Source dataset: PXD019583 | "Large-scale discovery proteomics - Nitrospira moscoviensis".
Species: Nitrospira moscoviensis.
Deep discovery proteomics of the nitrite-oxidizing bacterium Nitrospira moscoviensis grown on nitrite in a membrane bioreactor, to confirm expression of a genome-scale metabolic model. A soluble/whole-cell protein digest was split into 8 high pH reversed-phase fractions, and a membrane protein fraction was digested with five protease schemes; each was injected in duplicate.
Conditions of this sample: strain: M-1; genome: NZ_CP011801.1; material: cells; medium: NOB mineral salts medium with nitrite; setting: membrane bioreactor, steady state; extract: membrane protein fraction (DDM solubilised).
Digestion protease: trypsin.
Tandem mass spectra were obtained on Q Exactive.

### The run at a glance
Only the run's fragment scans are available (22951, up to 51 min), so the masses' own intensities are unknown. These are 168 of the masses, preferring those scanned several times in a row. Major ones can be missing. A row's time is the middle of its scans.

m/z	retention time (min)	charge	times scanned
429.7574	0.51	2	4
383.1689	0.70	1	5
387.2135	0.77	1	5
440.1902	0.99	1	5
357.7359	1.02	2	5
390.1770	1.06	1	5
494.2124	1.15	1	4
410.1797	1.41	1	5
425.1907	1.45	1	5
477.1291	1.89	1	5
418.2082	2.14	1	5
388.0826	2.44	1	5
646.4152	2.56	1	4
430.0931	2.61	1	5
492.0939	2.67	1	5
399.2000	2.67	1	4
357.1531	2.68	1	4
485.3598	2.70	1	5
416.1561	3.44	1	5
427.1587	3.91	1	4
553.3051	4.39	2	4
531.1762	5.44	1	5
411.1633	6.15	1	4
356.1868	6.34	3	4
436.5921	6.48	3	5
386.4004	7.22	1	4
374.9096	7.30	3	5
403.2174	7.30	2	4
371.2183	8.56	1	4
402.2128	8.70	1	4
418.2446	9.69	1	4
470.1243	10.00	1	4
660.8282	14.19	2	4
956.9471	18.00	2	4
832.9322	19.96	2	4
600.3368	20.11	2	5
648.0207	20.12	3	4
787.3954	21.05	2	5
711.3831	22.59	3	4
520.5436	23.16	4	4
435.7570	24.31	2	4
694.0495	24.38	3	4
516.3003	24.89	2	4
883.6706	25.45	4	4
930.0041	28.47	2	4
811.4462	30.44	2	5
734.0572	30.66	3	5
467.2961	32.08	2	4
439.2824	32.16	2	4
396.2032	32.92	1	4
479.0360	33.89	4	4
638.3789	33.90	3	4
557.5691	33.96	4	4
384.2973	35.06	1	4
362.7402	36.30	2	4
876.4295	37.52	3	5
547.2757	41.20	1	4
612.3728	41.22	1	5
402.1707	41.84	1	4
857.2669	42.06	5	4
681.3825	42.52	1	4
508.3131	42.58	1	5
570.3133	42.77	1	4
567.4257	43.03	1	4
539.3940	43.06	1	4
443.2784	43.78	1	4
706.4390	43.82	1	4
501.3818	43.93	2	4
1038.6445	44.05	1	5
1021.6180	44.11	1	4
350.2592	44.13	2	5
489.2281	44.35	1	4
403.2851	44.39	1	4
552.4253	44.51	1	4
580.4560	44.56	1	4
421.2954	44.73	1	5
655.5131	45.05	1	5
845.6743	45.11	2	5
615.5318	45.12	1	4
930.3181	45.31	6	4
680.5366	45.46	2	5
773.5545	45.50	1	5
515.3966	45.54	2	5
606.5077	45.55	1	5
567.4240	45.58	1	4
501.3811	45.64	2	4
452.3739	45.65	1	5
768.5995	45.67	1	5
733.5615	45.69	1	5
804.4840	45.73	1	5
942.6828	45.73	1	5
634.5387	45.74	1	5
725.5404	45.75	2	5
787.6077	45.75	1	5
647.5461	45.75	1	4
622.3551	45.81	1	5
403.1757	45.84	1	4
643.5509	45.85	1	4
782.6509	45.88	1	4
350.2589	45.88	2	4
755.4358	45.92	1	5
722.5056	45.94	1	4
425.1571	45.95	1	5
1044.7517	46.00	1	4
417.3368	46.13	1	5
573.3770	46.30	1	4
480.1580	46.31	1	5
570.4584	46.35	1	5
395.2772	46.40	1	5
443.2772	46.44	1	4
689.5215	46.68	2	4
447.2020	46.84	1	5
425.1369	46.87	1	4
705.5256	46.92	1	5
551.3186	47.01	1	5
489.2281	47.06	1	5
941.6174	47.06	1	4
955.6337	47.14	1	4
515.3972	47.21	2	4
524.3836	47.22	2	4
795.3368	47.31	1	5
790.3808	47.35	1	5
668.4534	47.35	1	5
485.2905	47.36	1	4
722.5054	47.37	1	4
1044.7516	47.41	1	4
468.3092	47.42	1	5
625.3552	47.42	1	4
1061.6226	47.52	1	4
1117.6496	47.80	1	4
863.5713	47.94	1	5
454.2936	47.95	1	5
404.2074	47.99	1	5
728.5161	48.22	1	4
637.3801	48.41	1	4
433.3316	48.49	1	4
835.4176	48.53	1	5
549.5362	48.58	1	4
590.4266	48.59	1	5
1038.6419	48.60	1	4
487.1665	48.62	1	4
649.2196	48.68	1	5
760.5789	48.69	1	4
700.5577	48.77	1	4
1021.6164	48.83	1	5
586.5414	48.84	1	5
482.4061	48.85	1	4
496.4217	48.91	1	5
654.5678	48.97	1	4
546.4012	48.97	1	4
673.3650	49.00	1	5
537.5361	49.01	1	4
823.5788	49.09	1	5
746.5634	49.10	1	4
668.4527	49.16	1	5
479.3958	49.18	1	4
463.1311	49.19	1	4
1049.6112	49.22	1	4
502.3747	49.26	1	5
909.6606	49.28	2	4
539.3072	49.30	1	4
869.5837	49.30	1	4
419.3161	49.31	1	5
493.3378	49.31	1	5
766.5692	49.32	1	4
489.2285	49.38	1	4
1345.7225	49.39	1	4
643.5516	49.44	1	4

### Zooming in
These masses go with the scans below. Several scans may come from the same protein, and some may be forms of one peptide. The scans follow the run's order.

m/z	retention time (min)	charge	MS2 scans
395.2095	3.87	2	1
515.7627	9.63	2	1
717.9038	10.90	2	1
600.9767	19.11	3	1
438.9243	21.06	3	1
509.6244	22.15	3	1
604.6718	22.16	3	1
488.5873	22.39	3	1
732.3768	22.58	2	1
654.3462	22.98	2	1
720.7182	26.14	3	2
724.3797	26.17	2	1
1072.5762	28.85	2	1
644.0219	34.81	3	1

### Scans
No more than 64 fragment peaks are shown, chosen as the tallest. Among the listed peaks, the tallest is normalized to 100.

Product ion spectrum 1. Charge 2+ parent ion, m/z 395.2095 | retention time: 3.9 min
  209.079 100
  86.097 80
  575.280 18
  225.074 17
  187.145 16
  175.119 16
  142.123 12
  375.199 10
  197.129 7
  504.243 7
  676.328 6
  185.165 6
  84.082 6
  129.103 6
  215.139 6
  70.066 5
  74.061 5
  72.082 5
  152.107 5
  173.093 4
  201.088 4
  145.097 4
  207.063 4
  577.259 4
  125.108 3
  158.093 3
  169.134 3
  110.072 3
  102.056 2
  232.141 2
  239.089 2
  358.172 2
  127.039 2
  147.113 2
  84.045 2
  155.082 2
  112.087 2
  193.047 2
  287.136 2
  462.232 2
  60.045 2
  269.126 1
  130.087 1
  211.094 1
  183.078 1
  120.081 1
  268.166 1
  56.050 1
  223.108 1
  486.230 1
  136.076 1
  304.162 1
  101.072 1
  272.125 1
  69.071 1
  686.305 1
Ions assigned: 74.061 T immonium, 84.045 E-H2O immonium, 86.097 L/I immonium, 102.056 E immonium, 112.087 R-NH3 immonium, 145.097 int. TA-CO, 155.082 int. TA-H2O, 158.093 y_1-NH3, 173.093 int. TA, 175.119 y_1, 183.078 int. AE-H2O, 187.145 a_2, 197.129 b_2-H2O, 201.088 int. AE, 215.139 b_2, 268.166 b_3-H2O, 272.125 int. AEA, 287.136 y_2-NH3, 304.162 y_2, 358.172 y_3-NH3, 375.199 y_3, 486.230 y_4-H2O, 504.243 y_4, 575.280 y_5, 676.328 y_6
ID: LTAEAER
Reliability: 99%

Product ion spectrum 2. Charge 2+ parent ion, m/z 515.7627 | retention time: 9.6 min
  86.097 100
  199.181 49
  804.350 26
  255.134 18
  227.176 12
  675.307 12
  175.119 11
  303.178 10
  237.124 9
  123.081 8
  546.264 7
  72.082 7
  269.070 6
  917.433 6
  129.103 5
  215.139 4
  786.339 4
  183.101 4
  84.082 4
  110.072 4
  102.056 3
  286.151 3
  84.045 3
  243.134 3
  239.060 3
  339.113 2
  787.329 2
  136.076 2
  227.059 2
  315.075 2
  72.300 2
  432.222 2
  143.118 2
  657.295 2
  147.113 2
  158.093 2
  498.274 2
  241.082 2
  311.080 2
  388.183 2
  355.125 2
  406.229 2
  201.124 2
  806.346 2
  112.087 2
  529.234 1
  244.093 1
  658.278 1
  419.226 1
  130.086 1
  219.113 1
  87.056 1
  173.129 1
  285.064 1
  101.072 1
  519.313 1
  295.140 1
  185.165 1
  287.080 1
Ions assigned: 84.045 E-H2O immonium, 86.097 L/I immonium, 87.056 N immonium, 101.072 Q immonium, 102.056 E immonium, 112.087 R-NH3 immonium, 158.093 y_1-NH3, 175.119 y_1, 199.181 a_2, 215.139 int. LE-CO, 227.176 b_2, 243.134 int. LE, 244.093 int. EN, 286.151 y_2-NH3, 303.178 y_2, 432.222 y_3, 529.234 y_4-NH3, 546.264 y_4, 657.295 y_5-H2O, 658.278 y_5-NH3, 675.307 y_5, 786.339 y_6-H2O, 787.329 y_6-NH3, 804.350 y_6, 917.433 y_7
ID: LLEENEQR
Reliability: 99%

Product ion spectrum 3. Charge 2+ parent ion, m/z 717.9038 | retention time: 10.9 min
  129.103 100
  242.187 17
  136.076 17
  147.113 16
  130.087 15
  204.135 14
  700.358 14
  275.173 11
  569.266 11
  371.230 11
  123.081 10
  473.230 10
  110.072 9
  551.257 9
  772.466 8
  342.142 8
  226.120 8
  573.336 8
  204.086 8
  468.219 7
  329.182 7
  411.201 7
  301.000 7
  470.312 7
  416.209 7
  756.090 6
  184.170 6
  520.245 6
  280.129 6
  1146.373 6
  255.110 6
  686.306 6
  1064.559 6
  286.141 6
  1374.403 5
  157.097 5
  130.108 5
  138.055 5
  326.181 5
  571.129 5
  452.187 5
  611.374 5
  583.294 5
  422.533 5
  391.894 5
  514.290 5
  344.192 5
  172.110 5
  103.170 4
Ions assigned: 129.103 y_1-H2O, 130.087 y_1-NH3, 130.108 y_1-H2O isotope, 136.076 Y immonium, 147.113 y_1, 204.135 y_2, 242.187 b_2, 275.173 y_3, 329.182 y_4-NH3, 371.230 b_3, 573.336 y_6, 772.466 y_8
ID: LKEYEAKLNAAGK
Reliability: 99%

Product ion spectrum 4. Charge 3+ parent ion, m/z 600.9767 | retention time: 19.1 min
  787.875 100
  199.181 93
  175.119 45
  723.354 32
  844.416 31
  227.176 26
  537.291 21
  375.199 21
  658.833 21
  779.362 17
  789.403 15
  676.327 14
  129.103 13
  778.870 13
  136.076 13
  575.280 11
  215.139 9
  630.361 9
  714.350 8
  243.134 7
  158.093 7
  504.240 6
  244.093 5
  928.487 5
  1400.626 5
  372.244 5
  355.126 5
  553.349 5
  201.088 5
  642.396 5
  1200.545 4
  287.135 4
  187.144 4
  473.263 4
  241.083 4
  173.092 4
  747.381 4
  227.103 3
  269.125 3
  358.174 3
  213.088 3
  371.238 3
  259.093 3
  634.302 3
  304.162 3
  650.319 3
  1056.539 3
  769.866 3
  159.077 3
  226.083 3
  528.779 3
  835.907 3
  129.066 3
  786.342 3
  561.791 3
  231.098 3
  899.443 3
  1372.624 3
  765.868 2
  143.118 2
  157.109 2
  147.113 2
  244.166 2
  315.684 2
Relative to scan 1, this peptide measures about 1011.50 Da heavier. Shared peaks include that scan's y_1, y_2, y_3, y_4, y_5 and y_6.
Ions assigned: 157.109 y_1-H2O, 158.093 y_1-NH3, 173.092 int. TA, 175.119 y_1, 187.144 int. LT-CO, 199.181 a_2, 201.088 int. AE, 215.139 int. LT, 226.083 int. EN-H2O, 227.176 b_2, 231.098 int. EE-CO, 241.083 int. EE-H2O, 243.134 int. LE, 244.093 int. EN, 259.093 int. EE, 287.135 y_2-NH3, 304.162 y_2, 358.174 y_3-NH3, 371.238 int. RLT, 375.199 y_3, 473.263 y_8 2+, 504.240 y_4, 528.779 y_9-NH3 2+, 537.291 y_9 2+, 575.280 y_5, 650.319 y_11-NH3 2+, 658.833 y_11 2+, 676.327 y_6, 714.350 y_12-H2O 2+, 723.354 y_12 2+, 778.870 y_13-H2O 2+, 779.362 y_13-NH3 2+, 787.875 y_13 2+, 835.907 y_14-NH3 2+, 844.416 y_14 2+, 928.487 y_8-NH3, 1056.539 y_9-NH3
ID: LLEENEQRLTAEAER
Reliability: 99%

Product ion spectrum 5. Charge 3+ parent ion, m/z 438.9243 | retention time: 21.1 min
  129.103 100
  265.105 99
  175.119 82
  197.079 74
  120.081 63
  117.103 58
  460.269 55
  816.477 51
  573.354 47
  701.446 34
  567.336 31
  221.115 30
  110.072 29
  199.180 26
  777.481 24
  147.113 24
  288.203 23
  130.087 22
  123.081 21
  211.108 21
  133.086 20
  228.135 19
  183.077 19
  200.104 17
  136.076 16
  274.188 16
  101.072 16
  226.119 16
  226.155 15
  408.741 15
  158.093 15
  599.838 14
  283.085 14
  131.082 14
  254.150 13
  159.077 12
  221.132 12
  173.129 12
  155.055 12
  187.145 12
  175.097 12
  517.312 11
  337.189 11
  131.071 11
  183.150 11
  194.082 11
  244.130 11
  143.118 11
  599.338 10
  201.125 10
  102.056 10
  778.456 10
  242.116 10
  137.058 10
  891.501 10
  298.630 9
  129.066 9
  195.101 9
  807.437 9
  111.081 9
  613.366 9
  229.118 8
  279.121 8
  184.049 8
Ions assigned: 101.072 Q immonium, 158.093 y_1-NH3, 175.119 y_1, 211.108 b_2-NH3, 228.135 b_2, 274.188 y_2, 408.741 y_6 2+, 460.269 y_3, 573.354 y_4, 599.338 y_10-H2O 2+, 599.838 y_10-NH3 2+, 701.446 y_5, 816.477 y_6
ID: VQGTIDKLWVR
Reliability: 99%

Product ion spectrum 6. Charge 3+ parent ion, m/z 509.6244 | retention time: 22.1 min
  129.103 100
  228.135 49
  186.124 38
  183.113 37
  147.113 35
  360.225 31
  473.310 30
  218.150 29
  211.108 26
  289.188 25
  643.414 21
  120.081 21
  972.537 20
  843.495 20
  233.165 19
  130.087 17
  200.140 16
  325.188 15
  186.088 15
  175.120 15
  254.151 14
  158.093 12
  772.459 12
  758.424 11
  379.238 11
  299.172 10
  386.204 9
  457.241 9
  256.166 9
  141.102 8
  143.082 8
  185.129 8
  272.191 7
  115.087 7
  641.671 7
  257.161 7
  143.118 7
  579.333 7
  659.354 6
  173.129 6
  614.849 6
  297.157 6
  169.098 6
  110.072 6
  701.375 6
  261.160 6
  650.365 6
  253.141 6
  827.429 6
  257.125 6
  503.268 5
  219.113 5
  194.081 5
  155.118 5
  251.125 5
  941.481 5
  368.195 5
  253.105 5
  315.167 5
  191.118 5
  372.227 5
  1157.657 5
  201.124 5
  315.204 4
Ions assigned: 115.087 int. AA-CO, 129.103 y_1-H2O, 130.087 y_1-NH3, 143.082 int. AA, 147.113 y_1, 158.093 int. NA-CO, 185.129 int. LA, 186.088 int. NA, 186.124 int. GK, 200.140 a_2, 201.124 y_2-NH3, 211.108 b_2-NH3, 218.150 y_2, 228.135 b_2, 256.166 int. LAA, 257.125 int. NAA, 257.161 int. AGK, 289.188 y_3, 297.157 int. GKE-H2O, 299.172 b_3, 315.167 int. GKE, 360.225 y_4, 386.204 int. AGKE, 473.310 y_5, 579.333 y_12 2+, 614.849 y_13 2+, 643.414 y_7, 650.365 y_14 2+, 772.459 y_8, 843.495 y_9, 972.537 y_10, 1157.657 y_12
ID: LNAAGKEAEGILAAAK
Reliability: 99%

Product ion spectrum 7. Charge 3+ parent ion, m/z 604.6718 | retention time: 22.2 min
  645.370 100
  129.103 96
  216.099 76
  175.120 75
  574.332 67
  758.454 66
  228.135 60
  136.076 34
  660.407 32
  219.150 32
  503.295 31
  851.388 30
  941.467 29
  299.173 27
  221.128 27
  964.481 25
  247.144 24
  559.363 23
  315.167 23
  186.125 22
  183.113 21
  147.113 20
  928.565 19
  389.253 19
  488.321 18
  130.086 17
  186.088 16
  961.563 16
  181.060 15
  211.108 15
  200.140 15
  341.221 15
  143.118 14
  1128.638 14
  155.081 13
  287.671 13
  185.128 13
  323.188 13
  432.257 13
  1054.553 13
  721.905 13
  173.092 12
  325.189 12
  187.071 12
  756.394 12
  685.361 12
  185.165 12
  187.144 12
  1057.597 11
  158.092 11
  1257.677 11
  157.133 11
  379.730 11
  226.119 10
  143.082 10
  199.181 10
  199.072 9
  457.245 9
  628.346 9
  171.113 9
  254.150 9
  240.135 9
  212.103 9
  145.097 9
Relative to scan 6, the neutral mass is about 285.14 Da heavier. Recurring here: that scan's b_2 and b_3. Moved by the same mass: scan 6's y_1 to 432.257 (y_3 here), y_2 to 503.295 (y_4 here), y_3 to 574.332 (y_5 here), y_4 to 645.370 (y_6 here), y_5 to 758.454 (y_7 here).
Ions assigned: 143.082 int. AA, 143.118 int. GI-CO, 157.133 int. LA-CO, 158.092 y_1-NH3, 171.113 int. GI, 175.120 y_1, 185.128 int. LA, 186.088 int. NA, 186.125 int. GK, 187.071 int. EG, 200.140 a_2, 211.108 b_2-NH3, 228.135 b_2, 287.671 y_5 2+, 299.173 b_3, 323.188 y_6 2+, 379.730 y_7 2+, 432.257 y_3, 503.295 y_4, 574.332 y_5, 628.346 y_6-NH3, 645.370 y_6, 721.905 y_14 2+, 758.454 y_7, 928.565 y_9, 941.467 b_10, 1054.553 b_11, 1057.597 y_10, 1128.638 y_11, 1257.677 y_12
ID: LNAAGKEAEGILAAAKER
Reliability: 99%
Probable second peptide in the scan: SQVFSTAADNQTAVTIR [z=3] - 216.099 b_2, 315.167 b_3, 389.253 y_3, 488.321 y_4, 660.407 y_6

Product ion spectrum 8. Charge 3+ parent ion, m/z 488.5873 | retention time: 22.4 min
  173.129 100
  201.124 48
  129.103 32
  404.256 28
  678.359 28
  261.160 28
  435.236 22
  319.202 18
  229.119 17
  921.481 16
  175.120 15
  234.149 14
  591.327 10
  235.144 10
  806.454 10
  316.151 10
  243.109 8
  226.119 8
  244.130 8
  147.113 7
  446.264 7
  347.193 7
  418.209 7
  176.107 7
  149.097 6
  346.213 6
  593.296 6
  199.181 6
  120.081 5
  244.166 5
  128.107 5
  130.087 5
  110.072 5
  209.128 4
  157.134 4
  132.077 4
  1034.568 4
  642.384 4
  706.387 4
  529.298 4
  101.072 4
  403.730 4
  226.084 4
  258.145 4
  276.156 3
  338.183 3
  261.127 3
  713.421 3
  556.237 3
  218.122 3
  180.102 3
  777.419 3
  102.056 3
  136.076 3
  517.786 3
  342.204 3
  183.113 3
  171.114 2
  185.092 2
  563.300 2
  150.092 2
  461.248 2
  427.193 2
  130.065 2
Ions assigned: 101.072 Q immonium, 102.056 E immonium, 129.103 y_1-H2O, 130.087 y_1-NH3, 147.113 y_1, 226.084 b_2-NH3, 243.109 b_2, 258.145 y_2-H2O, 276.156 y_2, 347.193 y_3, 427.193 b_4-H2O, 446.264 y_4, 529.298 y_5-CH4SO, 556.237 b_5-H2O, 593.296 y_5, 642.384 y_6-CH4SO, 706.387 y_6, 713.421 y_7-CH4SO, 777.419 y_7
ID: NQTTELALM[Oxidation]VAEK
Reliability: 90%
Probable second peptide in the scan: SLDIIDKSGVPYR [z=3] - 175.120 y_1, 201.124 b_2, 316.151 b_3, 338.183 y_2, 435.236 y_3, 591.327 y_5, 678.359 y_6, 806.454 y_7, 921.481 y_8, 1034.568 y_9

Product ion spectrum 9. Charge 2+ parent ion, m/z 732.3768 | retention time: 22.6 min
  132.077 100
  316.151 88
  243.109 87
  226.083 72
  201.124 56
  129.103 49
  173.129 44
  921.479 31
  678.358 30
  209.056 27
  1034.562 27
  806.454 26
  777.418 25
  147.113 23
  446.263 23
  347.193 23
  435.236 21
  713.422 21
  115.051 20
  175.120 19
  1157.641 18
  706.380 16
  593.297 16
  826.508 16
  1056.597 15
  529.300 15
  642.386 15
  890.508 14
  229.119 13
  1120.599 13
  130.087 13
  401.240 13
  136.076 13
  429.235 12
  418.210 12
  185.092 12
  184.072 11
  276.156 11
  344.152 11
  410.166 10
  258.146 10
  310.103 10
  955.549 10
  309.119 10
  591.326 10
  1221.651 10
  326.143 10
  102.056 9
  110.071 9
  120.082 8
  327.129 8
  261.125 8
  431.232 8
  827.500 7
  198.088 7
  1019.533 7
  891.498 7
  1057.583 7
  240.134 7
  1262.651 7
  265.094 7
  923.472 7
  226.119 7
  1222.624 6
Same neutral mass as scan 8, at another charge and at about the same time. Shared peaks include that scan's b_2, y_1, y_2, y_3, y_4, y_5, y_6 and y_7.
Ions assigned: 102.056 E immonium, 129.103 y_1-H2O, 130.087 y_1-NH3, 147.113 y_1, 226.083 b_2-NH3, 243.109 b_2, 258.146 y_2-H2O, 276.156 y_2, 326.143 b_3-H2O, 327.129 b_3-NH3, 344.152 b_3, 347.193 y_3, 429.235 y_4-NH3, 431.232 int. ALM[Oxidation]V, 446.263 y_4, 529.300 y_5-CH4SO, 593.297 y_5, 642.386 y_6-CH4SO, 706.380 y_6, 713.422 y_7-CH4SO, 777.418 y_7, 826.508 y_8-CH4SO, 890.508 y_8, 955.549 y_9-CH4SO, 1056.597 y_10-CH4SO, 1120.599 y_10, 1157.641 y_11-CH4SO, 1221.651 y_11
ID: NQTTELALM[Oxidation]VAEK
Reliability: 99%
Probable second peptide in the scan: SLDIIDKSGVPYR [z=2] - 175.120 y_1, 201.124 b_2, 316.151 b_3, 435.236 y_3, 591.326 y_5, 678.358 y_6, 806.454 y_7, 921.479 y_8, 1034.562 y_9

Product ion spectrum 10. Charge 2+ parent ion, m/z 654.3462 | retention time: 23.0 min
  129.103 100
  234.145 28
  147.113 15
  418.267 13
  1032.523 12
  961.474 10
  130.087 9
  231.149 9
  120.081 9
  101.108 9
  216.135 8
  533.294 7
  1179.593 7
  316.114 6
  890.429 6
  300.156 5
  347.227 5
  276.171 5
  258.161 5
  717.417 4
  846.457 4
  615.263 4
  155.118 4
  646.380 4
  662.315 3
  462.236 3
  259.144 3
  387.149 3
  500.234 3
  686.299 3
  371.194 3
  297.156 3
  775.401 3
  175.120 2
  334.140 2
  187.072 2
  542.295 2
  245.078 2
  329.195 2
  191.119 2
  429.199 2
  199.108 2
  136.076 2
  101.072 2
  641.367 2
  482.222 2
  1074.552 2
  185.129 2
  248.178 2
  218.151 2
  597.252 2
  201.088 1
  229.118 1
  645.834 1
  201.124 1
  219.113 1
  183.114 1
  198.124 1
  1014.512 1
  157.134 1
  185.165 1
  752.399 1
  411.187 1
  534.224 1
Ions assigned: 101.108 a_1, 120.081 F immonium, 129.103 y_1-H2O, 130.087 y_1-NH3, 147.113 y_1, 157.134 int. AL-CO, 183.114 int. LS-H2O, 185.129 int. AL, 187.072 int. AD, 191.119 int. FA-CO, 201.088 int. EA, 201.124 int. LS, 216.135 y_2-H2O, 219.113 int. FA, 229.118 int. LD, 234.145 y_2, 245.078 int. DE, 248.178 a_2, 258.161 b_2-H2O, 259.144 b_2-NH3, 276.171 b_2, 300.156 int. ALD, 316.114 int. ADE, 329.195 b_3-H2O, 334.140 int. FAD, 347.227 y_3, 371.194 int. ALDA, 387.149 int. ADEA, 418.267 y_4, 429.199 int. DEAL, 462.236 b_4, 533.294 y_5, 645.834 precursor-NH3 2+, 646.380 y_6, 662.315 b_6, 717.417 y_7, 775.401 b_7, 846.457 y_8, 890.429 b_8, 1014.512 y_10-H2O, 1032.523 y_10, 1074.552 b_10, 1179.593 y_11
ID: KFADEALDALSK
Reliability: 99%

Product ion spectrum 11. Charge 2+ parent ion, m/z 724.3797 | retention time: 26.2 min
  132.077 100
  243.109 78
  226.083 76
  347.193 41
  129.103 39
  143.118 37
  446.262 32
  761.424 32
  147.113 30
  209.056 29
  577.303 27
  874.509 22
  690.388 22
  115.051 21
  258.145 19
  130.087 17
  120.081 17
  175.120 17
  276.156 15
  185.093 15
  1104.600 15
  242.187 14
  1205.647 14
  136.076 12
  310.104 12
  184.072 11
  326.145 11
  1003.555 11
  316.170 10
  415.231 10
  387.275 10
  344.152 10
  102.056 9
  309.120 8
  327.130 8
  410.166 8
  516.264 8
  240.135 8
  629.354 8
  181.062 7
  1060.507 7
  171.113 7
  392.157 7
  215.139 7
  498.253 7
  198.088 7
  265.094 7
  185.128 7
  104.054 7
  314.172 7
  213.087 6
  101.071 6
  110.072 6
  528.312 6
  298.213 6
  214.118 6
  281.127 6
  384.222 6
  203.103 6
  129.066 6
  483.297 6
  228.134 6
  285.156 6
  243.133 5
Compared with scan 9, this peptide measures about 15.99 Da lighter. Shared peaks include that scan's b_2, y_1, y_2, y_3 and y_4. Shifted by that mass: scan 9's y_5 to 577.303, y_6 to 690.388, y_7 to 761.424, y_8 to 874.509, y_10 to 1104.600.
Ions assigned: 101.071 Q immonium, 102.056 E immonium, 104.054 M immonium, 129.103 y_1-H2O, 130.087 y_1-NH3, 143.118 int. VA-CO, 147.113 y_1, 171.113 int. VA, 185.093 int. TT-H2O, 185.128 int. LA, 203.103 int. TT, 215.139 int. EL-CO, 226.083 b_2-NH3, 243.109 b_2, 243.133 int. EL, 258.145 y_2-H2O, 276.156 y_2, 298.213 int. LAL, 314.172 int. ELA, 316.170 int. ALM, 326.145 b_3-H2O, 327.130 b_3-NH3, 347.193 y_3, 446.262 y_4, 577.303 y_5, 690.388 y_6, 761.424 y_7, 874.509 y_8, 1003.555 y_9, 1104.600 y_10, 1205.647 y_11
ID: NQTTELALMVAEK
Reliability: 99%

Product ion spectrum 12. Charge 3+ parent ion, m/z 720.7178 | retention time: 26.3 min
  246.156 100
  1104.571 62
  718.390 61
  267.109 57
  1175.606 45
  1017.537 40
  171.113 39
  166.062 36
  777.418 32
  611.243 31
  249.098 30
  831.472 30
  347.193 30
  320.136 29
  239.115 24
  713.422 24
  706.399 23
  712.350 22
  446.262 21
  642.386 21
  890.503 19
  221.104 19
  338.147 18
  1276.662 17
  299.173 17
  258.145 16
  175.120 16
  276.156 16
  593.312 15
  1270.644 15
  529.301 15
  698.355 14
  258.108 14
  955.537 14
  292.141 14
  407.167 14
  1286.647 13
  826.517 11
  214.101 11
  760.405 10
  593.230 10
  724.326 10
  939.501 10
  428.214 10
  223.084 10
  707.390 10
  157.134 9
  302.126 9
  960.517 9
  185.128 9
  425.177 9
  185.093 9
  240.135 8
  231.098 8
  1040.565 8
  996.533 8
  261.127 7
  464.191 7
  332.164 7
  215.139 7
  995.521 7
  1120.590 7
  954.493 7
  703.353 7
Against scan 8, this peptide measures about 696.39 Da heavier. Recurring here: scan 8's y_2, y_3, y_4 and y_7. Moved by the same mass: that scan's b_2 to 939.501 (b_8 here).
Ions assigned: 171.113 b_2, 258.145 y_2-H2O, 276.156 y_2, 299.173 b_3, 332.164 int. ALM[Oxidation], 347.193 y_3, 428.214 b_4, 446.262 y_4, 529.301 y_5-CH4SO, 642.386 y_6-CH4SO, 713.422 y_7-CH4SO, 777.418 y_7, 890.503 y_8, 939.501 b_8, 995.521 y_17 2+, 1120.590 y_10, 1270.644 b_11
ID: AVQEIRNQTTELALM[Oxidation]VAEK
Reliability: 99%

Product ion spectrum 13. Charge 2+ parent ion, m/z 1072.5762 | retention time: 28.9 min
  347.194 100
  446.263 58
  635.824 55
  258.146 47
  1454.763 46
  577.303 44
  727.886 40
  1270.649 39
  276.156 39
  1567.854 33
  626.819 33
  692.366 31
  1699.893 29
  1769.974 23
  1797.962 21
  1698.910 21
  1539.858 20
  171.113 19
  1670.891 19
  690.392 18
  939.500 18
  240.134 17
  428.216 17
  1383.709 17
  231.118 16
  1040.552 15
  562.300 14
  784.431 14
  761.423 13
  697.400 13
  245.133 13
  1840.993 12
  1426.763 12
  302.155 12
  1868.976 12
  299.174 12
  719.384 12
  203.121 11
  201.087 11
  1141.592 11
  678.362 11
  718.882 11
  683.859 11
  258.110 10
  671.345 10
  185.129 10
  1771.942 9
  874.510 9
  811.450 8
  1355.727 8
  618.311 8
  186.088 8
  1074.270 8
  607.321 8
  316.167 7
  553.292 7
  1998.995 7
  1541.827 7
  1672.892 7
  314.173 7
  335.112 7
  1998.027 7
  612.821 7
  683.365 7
Against scan 12, this peptide measures about 15.99 Da lighter. Recurring here: that scan's b_2, b_3, b_4, b_8, b_11, y_2, y_3 and y_4. Moved by the same mass: scan 12's y_7 to 761.423, y_8 to 874.510.
Ions assigned: 171.113 b_2, 185.129 int. LA, 201.087 int. AE, 203.121 int. MV-CO, 231.118 int. MV, 245.133 int. LM, 258.110 int. QE, 258.146 y_2-H2O, 276.156 y_2, 299.174 b_3, 302.155 int. MVA, 314.173 int. ELA, 316.167 int. ALM, 347.194 y_3, 428.216 b_4, 446.263 y_4, 562.300 b_10-H2O 2+, 577.303 y_5, 626.819 b_11-H2O 2+, 635.824 b_11 2+, 683.365 b_12-H2O 2+, 683.859 b_12-NH3 2+, 690.392 y_6, 692.366 b_12 2+, 697.400 b_6, 718.882 b_13-H2O 2+, 719.384 b_13-H2O 2+ isotope, 727.886 b_13 2+, 761.423 y_7, 784.431 b_14 2+, 811.450 b_7, 874.510 y_8, 939.500 b_8, 1040.552 b_9, 1141.592 b_10, 1270.649 b_11, 1355.727 a_12, 1383.709 b_12, 1426.763 a_13, 1454.763 b_13, 1539.858 a_14, 1567.854 b_14, 1670.891 a_15, 1698.910 b_15, 1699.893 y_15-NH3, 1769.974 a_16, 1797.962 b_16, 1840.993 a_17, 1868.976 b_17, 1998.027 b_18
ID: AVQEIRNQTTELALMVAEK
Reliability: 99%

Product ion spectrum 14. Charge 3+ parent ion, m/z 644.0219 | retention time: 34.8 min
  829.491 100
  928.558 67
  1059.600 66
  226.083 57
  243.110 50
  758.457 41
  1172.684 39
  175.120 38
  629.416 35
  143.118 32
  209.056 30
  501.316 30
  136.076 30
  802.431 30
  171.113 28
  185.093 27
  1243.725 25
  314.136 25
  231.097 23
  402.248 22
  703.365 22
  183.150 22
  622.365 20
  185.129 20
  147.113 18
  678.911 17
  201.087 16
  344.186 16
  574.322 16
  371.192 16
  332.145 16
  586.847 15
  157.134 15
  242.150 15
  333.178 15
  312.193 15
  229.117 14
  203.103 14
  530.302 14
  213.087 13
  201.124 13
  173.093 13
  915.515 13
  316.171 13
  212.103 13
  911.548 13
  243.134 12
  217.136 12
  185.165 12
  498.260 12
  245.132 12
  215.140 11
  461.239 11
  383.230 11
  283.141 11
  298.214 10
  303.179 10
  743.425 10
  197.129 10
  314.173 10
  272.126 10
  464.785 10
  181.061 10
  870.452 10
Against scan 11, the neutral mass is about 482.30 Da heavier. Recurring here: that scan's b_2. Shifted by that mass: scan 11's y_1 to 629.416 (y_5 here), y_2 to 758.457 (y_6 here), y_3 to 829.491 (y_7 here), y_4 to 928.558 (y_8 here), y_5 to 1059.600 (y_9 here).
Ions assigned: 143.118 int. VA-CO, 157.134 int. LA-CO, 171.113 int. VA, 173.093 int. AE-CO, 175.120 y_1, 185.093 int. TT-H2O, 185.129 int. LA, 201.087 int. AE, 203.103 int. TT, 213.087 int. TE-H2O, 215.140 int. EL-CO, 217.136 int. LM-CO, 226.083 b_2-NH3, 231.097 int. TE, 243.110 b_2, 243.134 int. EL, 245.132 int. LM, 298.214 int. LAL, 303.179 y_2, 314.136 int. TTE-H2O, 314.173 int. ELA, 316.171 int. ALM, 332.145 int. TTE, 402.248 y_3, 464.785 y_8 2+, 501.316 y_4, 530.302 y_9 2+, 586.847 y_10 2+, 622.365 y_11 2+, 629.416 y_5, 678.911 y_12 2+, 743.425 y_13 2+, 758.457 y_6, 829.491 y_7, 928.558 y_8, 1059.600 y_9, 1172.684 y_10, 1243.725 y_11
ID: NQTTELALMVAEKVVQR
Reliability: 99%

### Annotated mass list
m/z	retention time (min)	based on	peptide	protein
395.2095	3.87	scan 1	LTAEAER	atpF
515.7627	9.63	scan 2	LLEENEQR	atpF
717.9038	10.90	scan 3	LKEYEAKLNAAGK	atpF
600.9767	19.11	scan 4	LLEENEQRLTAEAER	atpF
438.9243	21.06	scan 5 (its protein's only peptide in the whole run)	VQGTIDKLWVR	RND-type efflux transporter, membrane-fusion protein (A0A0K2GHE9) (rests on one peptide)
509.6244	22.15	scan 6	LNAAGKEAEGILAAAK	atpF
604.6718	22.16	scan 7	LNAAGKEAEGILAAAKER	atpF
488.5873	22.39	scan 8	NQTTELALM[Oxidation]VAEK	atpF
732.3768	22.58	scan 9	NQTTELALM[Oxidation]VAEK	atpF
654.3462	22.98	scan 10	KFADEALDALSK	atpF
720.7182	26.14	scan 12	AVQEIRNQTTELALM[Oxidation]VAEK	atpF
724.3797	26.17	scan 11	NQTTELALMVAEK	atpF
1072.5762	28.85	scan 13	AVQEIRNQTTELALMVAEK	atpF
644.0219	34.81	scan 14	NQTTELALMVAEKVVQR	atpF

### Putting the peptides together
- Scans 1, 2, 3, 4, 6, 7, 8, 9, 10, 11, 12, 13 and 14: 10 peptides of ATP synthase subunit b (atpF, A0A0K2GI75). These scans cover residues 64-88, 92-106, 122-144 and 153-164 of its 168 residues.